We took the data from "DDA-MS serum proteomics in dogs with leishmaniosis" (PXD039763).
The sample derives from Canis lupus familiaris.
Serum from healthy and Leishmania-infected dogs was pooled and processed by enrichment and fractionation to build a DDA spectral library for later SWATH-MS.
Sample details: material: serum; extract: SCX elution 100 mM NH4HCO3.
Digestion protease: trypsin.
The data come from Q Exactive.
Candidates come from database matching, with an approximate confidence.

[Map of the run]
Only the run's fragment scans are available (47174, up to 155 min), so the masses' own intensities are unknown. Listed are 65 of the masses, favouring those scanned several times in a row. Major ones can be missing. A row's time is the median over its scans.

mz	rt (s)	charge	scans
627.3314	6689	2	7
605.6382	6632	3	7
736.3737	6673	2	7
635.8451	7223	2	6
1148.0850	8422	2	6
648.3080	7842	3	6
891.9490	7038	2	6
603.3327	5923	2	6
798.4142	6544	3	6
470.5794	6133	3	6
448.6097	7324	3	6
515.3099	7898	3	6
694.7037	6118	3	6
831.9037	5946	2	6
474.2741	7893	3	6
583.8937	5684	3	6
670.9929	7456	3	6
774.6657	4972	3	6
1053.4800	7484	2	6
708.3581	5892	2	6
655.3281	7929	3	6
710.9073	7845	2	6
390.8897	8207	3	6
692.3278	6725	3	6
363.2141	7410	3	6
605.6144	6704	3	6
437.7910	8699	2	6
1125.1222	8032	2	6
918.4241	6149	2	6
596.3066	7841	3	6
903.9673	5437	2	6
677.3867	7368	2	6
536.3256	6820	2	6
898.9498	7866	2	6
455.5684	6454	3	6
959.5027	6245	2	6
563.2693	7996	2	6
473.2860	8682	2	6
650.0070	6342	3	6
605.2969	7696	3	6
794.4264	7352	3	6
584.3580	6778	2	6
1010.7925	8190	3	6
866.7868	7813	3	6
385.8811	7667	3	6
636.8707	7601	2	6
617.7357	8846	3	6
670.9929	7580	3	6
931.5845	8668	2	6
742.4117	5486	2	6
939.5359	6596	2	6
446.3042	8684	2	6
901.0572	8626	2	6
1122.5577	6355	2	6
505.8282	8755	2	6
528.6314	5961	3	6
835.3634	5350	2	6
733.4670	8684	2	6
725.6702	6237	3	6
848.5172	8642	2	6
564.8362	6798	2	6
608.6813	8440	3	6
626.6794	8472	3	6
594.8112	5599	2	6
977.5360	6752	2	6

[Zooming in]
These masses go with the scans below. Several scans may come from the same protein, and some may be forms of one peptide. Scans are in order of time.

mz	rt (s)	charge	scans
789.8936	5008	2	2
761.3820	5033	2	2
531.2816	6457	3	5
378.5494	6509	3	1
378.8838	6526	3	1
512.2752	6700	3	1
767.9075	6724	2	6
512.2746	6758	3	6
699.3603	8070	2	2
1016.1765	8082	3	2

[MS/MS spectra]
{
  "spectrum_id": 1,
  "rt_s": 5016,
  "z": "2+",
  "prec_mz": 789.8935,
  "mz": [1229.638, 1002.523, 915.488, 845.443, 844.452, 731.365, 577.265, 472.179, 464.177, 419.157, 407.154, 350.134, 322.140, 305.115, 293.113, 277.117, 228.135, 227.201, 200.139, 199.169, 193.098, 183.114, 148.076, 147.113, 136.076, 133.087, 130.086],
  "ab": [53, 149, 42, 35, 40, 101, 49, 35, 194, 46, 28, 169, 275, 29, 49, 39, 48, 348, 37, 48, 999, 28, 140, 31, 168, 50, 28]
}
Peak annotations:
193.098 a1
322.140 a2
464.177 b3
350.134 b2
136.076 immonium Y
1002.523 y9
731.365 y6
1229.638 y11
577.265 b4
228.135 int. NL
915.488 y8
844.452 y7
200.139 int. NL-CO
472.179 int. NNQD
147.113 y1
130.086 y1-NH3
Sequences that fit:
1) [Carbamidomethyl]-YENLSAINNQDIK (possible, 55%)
2) YE[Carbamidomethyl]NLSAINNQDIK (unlikely, 20%)
3) none of these (unlikely, 25%)
The peaks do not settle the modification site.
From: Ig-like domain-containing protein (A0A8C0Q5S7), if the peptide is right

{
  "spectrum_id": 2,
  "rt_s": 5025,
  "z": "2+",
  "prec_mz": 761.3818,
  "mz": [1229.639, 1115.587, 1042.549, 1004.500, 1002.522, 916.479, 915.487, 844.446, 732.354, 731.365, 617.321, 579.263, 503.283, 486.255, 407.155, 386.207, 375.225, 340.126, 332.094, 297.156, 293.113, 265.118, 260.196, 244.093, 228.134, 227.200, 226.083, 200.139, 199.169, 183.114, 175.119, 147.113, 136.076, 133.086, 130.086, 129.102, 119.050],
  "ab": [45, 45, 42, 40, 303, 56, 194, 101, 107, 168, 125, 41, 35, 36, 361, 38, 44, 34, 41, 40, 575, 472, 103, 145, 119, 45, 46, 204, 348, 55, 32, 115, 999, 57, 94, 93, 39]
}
Peak annotations:
136.076 immonium Y
293.113 b2
265.118 a2
407.155 b3
1002.522 y9
200.139 int. NL-CO
915.487 y8
731.365 y6
244.093 int. EN
617.321 y5
228.134 int. NL
147.113 y1
260.196 y2
844.446 y7
130.086 y1-NH3
129.102 y1-H2O
226.083 int. EN-H2O
1229.639 y11
1115.587 y10
375.225 y3
486.255 y4-NH3
503.283 y4
Sequences that fit:
1) YENLSAINNQDIK (confident, 99%)
From: Ig-like domain-containing protein (A0A8C0Q5S7)

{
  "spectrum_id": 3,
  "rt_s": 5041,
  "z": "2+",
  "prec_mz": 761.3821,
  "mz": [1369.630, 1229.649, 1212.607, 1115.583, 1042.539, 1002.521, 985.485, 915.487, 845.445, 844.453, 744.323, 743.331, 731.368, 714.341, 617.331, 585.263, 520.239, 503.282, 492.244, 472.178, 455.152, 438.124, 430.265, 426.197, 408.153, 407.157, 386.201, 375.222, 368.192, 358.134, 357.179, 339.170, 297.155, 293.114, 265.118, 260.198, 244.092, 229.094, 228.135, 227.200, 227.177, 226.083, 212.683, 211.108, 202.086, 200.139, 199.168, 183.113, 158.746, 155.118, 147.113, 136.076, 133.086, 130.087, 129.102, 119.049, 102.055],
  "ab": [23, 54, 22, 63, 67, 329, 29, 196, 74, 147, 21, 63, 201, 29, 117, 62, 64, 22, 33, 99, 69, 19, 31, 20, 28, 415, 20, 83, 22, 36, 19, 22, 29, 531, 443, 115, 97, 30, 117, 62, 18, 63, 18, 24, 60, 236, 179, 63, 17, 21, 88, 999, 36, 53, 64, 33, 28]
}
The same precursor as scan 2 and at about the same time. The peaks in common include that scan's y3, y4, y5, y6, y7, y8, y9 and y11.
Peak annotations:
136.076 immonium Y
293.114 b2
265.118 a2
407.157 b3
1002.521 y9
200.139 int. NL-CO
731.368 y6
915.487 y8
844.453 y7
228.135 int. NL
617.331 y5
260.198 y2
472.178 int. NNQD
244.092 int. EN
147.113 y1
375.222 y3
520.239 b4
129.102 y1-H2O
226.083 int. EN-H2O
1229.649 y11
130.087 y1-NH3
358.134 int. NQD
492.244 a4
229.094 int. NN
714.341 y6-NH3
102.055 immonium E
503.282 y4
386.201 int. NLSA
357.179 y6-H2O 2+
Sequences that fit:
1) YENLSAINNQDIK (confident, 99%)
From: Ig-like domain-containing protein (A0A8C0Q5S7)

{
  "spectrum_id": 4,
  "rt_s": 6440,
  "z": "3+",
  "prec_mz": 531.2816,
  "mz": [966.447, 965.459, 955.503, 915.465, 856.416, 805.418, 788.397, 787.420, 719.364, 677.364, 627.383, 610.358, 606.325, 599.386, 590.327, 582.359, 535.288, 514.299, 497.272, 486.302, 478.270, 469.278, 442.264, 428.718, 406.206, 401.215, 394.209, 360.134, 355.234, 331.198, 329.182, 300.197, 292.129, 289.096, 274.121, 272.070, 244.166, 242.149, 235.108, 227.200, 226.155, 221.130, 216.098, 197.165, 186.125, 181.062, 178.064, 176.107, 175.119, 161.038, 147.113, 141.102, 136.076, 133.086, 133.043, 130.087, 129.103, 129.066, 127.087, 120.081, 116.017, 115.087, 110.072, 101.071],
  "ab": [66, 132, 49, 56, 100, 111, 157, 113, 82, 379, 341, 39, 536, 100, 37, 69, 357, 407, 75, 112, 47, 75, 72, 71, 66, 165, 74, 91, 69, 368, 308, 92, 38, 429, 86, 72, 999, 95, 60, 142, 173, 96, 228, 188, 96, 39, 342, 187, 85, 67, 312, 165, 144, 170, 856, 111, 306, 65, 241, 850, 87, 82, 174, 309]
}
Peak annotations:
244.166 y2
133.043 immonium C(cam)
120.081 immonium F
606.325 y6
289.096 int. C[Carbamidomethyl]Q
514.299 b4
677.364 y7
331.198 y3
535.288 y5
627.383 b5
147.113 y1
101.071 immonium Q
329.182 int. SQL
129.103 y1-H2O
216.098 int. SQ
226.155 y2-H2O
401.215 b3
788.397 y8-NH3
965.459 y9
787.420 b6
486.302 a4
130.087 y1-NH3
805.418 y8
599.386 a5
186.125 b1
242.149 int. QL
360.134 int. C[Carbamidomethyl]QA
274.121 int. IC[Carbamidomethyl]
497.272 b4-NH3
394.209 b6 2+
442.264 int. SQLI
355.234 int. QLI
129.066 int. AG
235.108 int. FS
915.465 b7
478.270 y4
610.358 b5-NH3
292.129 int. GFS
Sequences that fit:
1) [Carbamidomethyl]-KSQLIC[Carbamidomethyl]QAAGFSPK (likely, 70%)
2) K[Carbamidomethyl]SQLIC[Carbamidomethyl]QAAGFSPK (unlikely, 20%)
The peaks do not settle the modification site.
From: Ig-like domain-containing protein (A0A8C0Q5S7)

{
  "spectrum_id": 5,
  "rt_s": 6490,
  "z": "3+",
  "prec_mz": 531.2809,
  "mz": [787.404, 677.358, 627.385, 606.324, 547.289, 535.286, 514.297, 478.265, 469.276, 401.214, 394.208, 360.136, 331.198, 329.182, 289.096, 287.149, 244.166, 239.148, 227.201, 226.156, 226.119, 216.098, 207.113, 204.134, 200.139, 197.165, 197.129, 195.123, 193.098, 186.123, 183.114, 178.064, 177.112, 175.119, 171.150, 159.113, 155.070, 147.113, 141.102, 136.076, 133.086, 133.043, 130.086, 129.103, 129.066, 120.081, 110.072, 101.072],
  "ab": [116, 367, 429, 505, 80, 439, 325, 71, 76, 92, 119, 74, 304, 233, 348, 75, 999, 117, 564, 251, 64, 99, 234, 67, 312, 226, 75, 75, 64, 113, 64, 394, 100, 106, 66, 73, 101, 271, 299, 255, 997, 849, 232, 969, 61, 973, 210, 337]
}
Peak annotations:
244.166 y2
120.081 immonium F
129.103 y1-H2O
133.043 immonium C(cam)
606.324 y6
535.286 y5
627.385 b5
677.358 y7
289.096 int. C[Carbamidomethyl]Q
101.072 immonium Q
514.297 b4
331.198 y3
147.113 y1
226.156 y2-H2O
329.182 int. SQL
130.086 y1-NH3
394.208 b6 2+
787.404 b6
186.123 b1
216.098 int. SQ
401.214 b3
360.136 int. C[Carbamidomethyl]QA
478.265 y4
129.066 int. AG
Sequences that fit:
1) [Carbamidomethyl]-KSQLIC[Carbamidomethyl]QAAGFSPK (likely, 75%)
2) K[Carbamidomethyl]SQLIC[Carbamidomethyl]QAAGFSPK (unlikely, 15%)
3) none of these (unlikely, 10%)
The peaks do not settle the modification site.
From: Ig-like domain-containing protein (A0A8C0Q5S7)

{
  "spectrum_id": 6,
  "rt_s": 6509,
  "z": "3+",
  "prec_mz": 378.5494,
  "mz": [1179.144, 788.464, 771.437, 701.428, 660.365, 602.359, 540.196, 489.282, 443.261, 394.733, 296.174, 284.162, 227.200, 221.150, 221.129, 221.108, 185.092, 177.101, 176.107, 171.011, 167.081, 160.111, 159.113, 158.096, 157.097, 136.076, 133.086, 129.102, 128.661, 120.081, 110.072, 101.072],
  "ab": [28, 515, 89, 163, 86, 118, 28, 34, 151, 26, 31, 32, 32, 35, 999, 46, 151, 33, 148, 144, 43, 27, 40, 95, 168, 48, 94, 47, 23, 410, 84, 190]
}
Peak annotations:
221.129 a2
788.464 y7
120.081 immonium F
157.097 int. PS-CO
701.428 y6
185.092 int. PS
443.261 y8 2+
602.359 y5
771.437 y7-NH3
129.102 y1-H2O
167.081 int. PS-H2O
489.282 y4
284.162 int. PSV
394.733 y7 2+
Sequences that fit:
1) TFPSVLREGK (confident, 99%)
From: Ig-like domain-containing protein (A0A8C0Q5S7)

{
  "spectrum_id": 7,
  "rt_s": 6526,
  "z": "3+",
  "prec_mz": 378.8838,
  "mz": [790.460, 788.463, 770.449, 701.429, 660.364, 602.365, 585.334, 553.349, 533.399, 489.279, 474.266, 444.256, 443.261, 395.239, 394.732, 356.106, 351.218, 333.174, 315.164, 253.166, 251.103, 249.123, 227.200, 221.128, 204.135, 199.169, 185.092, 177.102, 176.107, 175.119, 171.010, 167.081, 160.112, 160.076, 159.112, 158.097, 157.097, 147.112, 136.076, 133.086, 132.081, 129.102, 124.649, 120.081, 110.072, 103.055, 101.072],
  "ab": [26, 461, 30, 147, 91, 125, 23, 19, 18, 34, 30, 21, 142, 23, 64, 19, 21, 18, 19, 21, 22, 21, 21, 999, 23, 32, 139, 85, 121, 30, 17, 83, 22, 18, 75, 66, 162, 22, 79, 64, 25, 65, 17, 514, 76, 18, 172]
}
Peak annotations:
221.128 a2
120.081 immonium F
788.463 y7
157.097 int. PS-CO
701.429 y6
443.261 y8 2+
185.092 int. PS
602.365 y5
167.081 int. PS-H2O
129.102 y1-H2O
394.732 y7 2+
489.279 y4
770.449 y7-H2O
585.334 y5-NH3
204.135 y2
147.112 y1
249.123 b2
351.218 y6 2+
553.349 int. PSVLR
315.164 y3-H2O
333.174 y3
Sequences that fit:
1) TFPSVLREGK picked at isotope +1 (confident, 99%)
From: Ig-like domain-containing protein (A0A8C0Q5S7)

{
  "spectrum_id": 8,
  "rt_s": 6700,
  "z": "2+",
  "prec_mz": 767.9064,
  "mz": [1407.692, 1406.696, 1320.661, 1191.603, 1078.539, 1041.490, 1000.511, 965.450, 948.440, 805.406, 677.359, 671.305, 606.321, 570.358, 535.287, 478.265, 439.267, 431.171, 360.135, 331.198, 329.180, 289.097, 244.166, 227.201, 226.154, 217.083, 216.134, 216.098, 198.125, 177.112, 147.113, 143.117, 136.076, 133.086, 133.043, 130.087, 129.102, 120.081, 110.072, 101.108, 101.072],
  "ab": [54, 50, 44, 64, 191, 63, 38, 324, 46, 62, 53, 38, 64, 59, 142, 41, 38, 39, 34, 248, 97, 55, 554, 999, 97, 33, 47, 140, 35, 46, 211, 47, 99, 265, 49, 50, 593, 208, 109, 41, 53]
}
Peak annotations:
129.102 y1-H2O
244.166 y2
965.450 y9
331.198 y3
147.113 y1
120.081 immonium F
1078.539 y10
535.287 y5
216.098 int. SQ
226.154 y2-H2O
329.180 int. SQL
606.321 y6
1191.603 y11
805.406 y8
570.358 b5
289.097 int. C[Carbamidomethyl]Q
1407.692 y13 M+1
677.359 y7
101.072 immonium Q
130.087 y1-NH3
1406.696 y13
133.043 immonium C(cam)
216.134 b2
948.440 y9-NH3
478.265 y4
101.108 a1
431.171 int. C[Carbamidomethyl]QAA
1000.511 b9
439.267 b4-H2O
198.125 b2-H2O
360.135 int. C[Carbamidomethyl]QA
Sequences that fit:
1) KSQLIC[Carbamidomethyl]QAAGFSPK (confident, 99%)
From: Ig-like domain-containing protein (A0A8C0Q5S7)

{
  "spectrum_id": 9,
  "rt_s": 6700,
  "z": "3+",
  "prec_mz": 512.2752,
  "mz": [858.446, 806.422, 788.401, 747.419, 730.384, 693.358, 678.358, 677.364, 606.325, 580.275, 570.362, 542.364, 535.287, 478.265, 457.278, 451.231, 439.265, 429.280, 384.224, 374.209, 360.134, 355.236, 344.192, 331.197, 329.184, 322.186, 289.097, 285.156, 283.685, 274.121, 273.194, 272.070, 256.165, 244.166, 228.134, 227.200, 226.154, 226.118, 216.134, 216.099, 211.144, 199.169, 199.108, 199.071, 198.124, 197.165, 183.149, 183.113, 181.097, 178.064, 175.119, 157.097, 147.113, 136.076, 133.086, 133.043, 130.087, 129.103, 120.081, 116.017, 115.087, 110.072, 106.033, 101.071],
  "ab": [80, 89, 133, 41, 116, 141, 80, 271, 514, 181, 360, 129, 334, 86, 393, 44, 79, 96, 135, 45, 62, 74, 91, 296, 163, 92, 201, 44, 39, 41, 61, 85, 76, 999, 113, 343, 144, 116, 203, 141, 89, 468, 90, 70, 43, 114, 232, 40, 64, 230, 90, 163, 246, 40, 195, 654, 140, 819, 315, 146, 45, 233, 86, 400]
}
The same neutral mass as scan 8, in a different charge state and at about the same time. Recurring here: that scan's b5, y1, y2, y3, y4, y5, y6 and y7.
Peak annotations:
244.166 y2
129.103 y1-H2O
133.043 immonium C(cam)
606.325 y6
101.071 immonium Q
457.278 b4
570.362 b5
535.287 y5
120.081 immonium F
331.197 y3
677.364 y7
147.113 y1
216.134 b2
289.097 int. C[Carbamidomethyl]Q
157.097 y3-H2O 2+
329.184 int. SQL
226.154 y2-H2O
216.099 int. SQ
130.087 y1-NH3
788.401 y8-NH3
542.364 a5
730.384 b6
429.280 a4
344.192 b3
199.108 b2-NH3
478.265 y4
858.446 b7
439.265 b4-H2O
355.236 int. QLI
360.134 int. C[Carbamidomethyl]QA
198.124 b2-H2O
274.121 int. IC[Carbamidomethyl]
Sequences that fit:
1) KSQLIC[Carbamidomethyl]QAAGFSPK (confident, 99%)
From: Ig-like domain-containing protein (A0A8C0Q5S7)

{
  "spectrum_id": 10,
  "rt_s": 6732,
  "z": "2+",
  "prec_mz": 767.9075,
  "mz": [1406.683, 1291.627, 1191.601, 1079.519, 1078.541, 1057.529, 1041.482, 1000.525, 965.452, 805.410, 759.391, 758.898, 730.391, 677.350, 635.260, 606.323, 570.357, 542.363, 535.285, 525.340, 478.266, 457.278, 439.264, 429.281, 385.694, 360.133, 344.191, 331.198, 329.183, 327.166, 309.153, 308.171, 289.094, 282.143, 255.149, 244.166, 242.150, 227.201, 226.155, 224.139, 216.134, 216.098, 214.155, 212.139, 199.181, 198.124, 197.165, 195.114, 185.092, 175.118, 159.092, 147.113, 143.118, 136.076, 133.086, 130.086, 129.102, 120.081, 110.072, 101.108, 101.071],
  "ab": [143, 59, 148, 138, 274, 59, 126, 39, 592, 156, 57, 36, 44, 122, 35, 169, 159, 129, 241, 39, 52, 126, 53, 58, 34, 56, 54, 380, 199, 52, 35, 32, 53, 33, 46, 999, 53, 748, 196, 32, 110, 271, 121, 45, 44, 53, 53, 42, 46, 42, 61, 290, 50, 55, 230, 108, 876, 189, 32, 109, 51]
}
The same precursor as scan 8. Recurring here: that scan's y5, y6, y7, y8, y9, y10, y11 and y13.
Peak annotations:
244.166 y2
129.102 y1-H2O
965.452 y9
331.198 y3
147.113 y1
1078.541 y10
216.098 int. SQ
535.285 y5
329.183 int. SQL
226.155 y2-H2O
120.081 immonium F
606.323 y6
570.357 b5
805.410 y8
1191.601 y11
1406.683 y13
542.363 a5
457.278 b4
677.350 y7
214.155 int. QL-CO
216.134 b2
101.108 a1
130.086 y1-NH3
1057.529 b10
1291.627 b12
429.281 a4
759.391 parent-NH3 2+
360.133 int. C[Carbamidomethyl]QA
344.191 b3
198.124 b2-H2O
289.094 int. C[Carbamidomethyl]Q
242.150 int. QL
439.264 b4-H2O
478.266 y4
327.166 b3-NH3
101.071 immonium Q
185.092 int. SP
730.391 b6
1000.525 b9
758.898 parent-H2O 2+
Sequences that fit:
1) KSQLIC[Carbamidomethyl]QAAGFSPK (confident, 99%)
From: Ig-like domain-containing protein (A0A8C0Q5S7)

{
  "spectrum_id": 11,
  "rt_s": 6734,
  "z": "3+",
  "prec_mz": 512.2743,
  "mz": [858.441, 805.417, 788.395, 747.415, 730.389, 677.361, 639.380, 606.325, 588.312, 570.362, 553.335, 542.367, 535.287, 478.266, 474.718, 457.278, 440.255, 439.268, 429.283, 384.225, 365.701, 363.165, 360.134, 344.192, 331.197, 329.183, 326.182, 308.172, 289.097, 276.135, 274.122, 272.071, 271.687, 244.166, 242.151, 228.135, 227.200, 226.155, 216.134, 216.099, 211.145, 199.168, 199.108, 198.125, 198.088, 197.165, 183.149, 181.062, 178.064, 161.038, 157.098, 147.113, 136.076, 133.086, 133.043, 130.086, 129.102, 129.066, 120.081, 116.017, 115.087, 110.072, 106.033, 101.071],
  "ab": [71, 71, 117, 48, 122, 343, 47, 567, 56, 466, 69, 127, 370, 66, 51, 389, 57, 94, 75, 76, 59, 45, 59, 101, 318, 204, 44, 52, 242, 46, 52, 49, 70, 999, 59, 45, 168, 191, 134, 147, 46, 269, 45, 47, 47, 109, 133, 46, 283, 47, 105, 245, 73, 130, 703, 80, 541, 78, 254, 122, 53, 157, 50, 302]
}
The same neutral mass as scan 10, in a different charge state and at about the same time. The peaks in common include scan 10's y1, y2, y3, y4, y5, y6, y7 and y8.
Peak annotations:
244.166 y2
133.043 immonium C(cam)
606.325 y6
129.102 y1-H2O
570.362 b5
457.278 b4
535.287 y5
677.361 y7
331.197 y3
101.071 immonium Q
120.081 immonium F
147.113 y1
289.097 int. C[Carbamidomethyl]Q
329.183 int. SQL
226.155 y2-H2O
216.099 int. SQ
216.134 b2
542.367 a5
730.389 b6
788.395 y8-NH3
157.098 y3-H2O 2+
344.192 b3
439.268 b4-H2O
130.086 y1-NH3
129.066 int. AG
429.283 a4
805.417 y8
553.335 b5-NH3
478.266 y4
360.134 int. C[Carbamidomethyl]QA
242.151 int. QL
365.701 b6 2+
588.312 y6-H2O
274.122 int. IC[Carbamidomethyl]
474.718 y9-NH3 2+
198.125 b2-H2O
198.088 int. SQ-H2O
276.135 int. AGF
199.108 b2-NH3
363.165 int. AGFS
326.182 b3-H2O
Sequences that fit:
1) KSQLIC[Carbamidomethyl]QAAGFSPK (confident, 99%)
From: Ig-like domain-containing protein (A0A8C0Q5S7)

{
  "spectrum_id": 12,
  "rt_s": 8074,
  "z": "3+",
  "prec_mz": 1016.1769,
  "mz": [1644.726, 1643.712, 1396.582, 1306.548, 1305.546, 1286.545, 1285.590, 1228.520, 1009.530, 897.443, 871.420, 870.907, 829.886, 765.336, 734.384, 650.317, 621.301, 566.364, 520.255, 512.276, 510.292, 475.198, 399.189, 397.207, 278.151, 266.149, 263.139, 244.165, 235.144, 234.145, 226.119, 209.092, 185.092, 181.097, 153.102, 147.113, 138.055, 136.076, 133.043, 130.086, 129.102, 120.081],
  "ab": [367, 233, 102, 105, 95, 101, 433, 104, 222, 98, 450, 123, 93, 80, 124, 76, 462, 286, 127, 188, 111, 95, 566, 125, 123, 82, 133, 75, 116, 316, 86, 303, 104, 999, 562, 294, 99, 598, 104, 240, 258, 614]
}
Peak annotations:
120.081 immonium F
136.076 immonium Y
399.189 int. PSVD
621.301 y5
1285.590 y11
147.113 y1
129.102 y1-H2O
130.086 y1-NH3
1009.530 b9
263.139 b2
520.255 y4
734.384 y6
235.144 a2
133.043 immonium C(cam)
1396.582 y12-NH3
897.443 y7
475.198 int. TC[Carbamidomethyl]NV
650.317 b6
Sequences that fit:
1) YVATSQVFLPSVDIIQGSDEYITC[Carbamidomethyl]NVK (probable, 90%)
From: Ig-like domain-containing protein (A0A8C0Q5S7)

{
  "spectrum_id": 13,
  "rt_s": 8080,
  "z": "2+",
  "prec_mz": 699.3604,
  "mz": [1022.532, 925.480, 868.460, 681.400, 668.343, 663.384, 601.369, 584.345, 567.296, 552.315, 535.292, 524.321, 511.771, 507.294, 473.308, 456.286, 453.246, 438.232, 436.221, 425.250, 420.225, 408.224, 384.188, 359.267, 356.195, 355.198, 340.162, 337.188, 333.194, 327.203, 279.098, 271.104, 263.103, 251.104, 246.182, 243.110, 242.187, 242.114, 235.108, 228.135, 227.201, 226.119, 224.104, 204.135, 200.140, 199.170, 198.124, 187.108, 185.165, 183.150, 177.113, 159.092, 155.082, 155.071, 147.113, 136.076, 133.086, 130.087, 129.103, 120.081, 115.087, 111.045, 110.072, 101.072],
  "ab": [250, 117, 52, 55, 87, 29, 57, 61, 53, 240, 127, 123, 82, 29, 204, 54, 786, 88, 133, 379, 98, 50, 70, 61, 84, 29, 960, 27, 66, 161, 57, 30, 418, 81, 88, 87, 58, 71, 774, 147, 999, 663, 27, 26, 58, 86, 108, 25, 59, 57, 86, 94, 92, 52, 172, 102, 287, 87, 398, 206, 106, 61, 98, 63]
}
Peak annotations:
235.108 a2
263.103 b2
129.103 y1-H2O
1022.532 y9
120.081 immonium F
147.113 y1
925.480 y8
420.225 y3
159.092 immonium W
668.343 y5
130.087 y1-NH3
511.771 y9 2+
242.114 int. PGS
333.194 y2
567.296 y4
868.460 y7
355.198 int. LPGS
224.104 int. PGS-H2O
Sequences that fit:
1) DFLPGSITFSWK (confident, 99%)
From: Ig-like domain-containing protein (A0A8C0Q5S7)

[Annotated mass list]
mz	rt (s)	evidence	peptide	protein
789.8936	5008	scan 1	[Carbamidomethyl]-YENLSAINNQDIK (uncertain)	Ig-like domain-containing protein (A0A8C0Q5S7), if the peptide is right
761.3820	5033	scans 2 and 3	YENLSAINNQDIK	Ig-like domain-containing protein (A0A8C0Q5S7)
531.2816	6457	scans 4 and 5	[Carbamidomethyl]-KSQLIC[Carbamidomethyl]QAAGFSPK (site uncertain)	Ig-like domain-containing protein (A0A8C0Q5S7)
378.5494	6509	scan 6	TFPSVLREGK	Ig-like domain-containing protein (A0A8C0Q5S7)
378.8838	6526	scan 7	TFPSVLREGK picked at isotope +1	Ig-like domain-containing protein (A0A8C0Q5S7)
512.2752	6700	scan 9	KSQLIC[Carbamidomethyl]QAAGFSPK	Ig-like domain-containing protein (A0A8C0Q5S7)
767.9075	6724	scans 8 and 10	KSQLIC[Carbamidomethyl]QAAGFSPK	Ig-like domain-containing protein (A0A8C0Q5S7)
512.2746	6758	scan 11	KSQLIC[Carbamidomethyl]QAAGFSPK	Ig-like domain-containing protein (A0A8C0Q5S7)
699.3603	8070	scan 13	DFLPGSITFSWK	Ig-like domain-containing protein (A0A8C0Q5S7)
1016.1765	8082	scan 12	YVATSQVFLPSVDIIQGSDEYITC[Carbamidomethyl]NVK	Ig-like domain-containing protein (A0A8C0Q5S7)

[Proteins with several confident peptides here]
- Scans 2, 3, 4, 5, 6, 7, 8, 9, 10, 11, 12 and 13: 5 peptides of Ig-like domain-containing protein (A0A8C0Q5S7). These scans cover residues 7-68 and 107-120 of its 485 residues. Scan 1 may belong here too.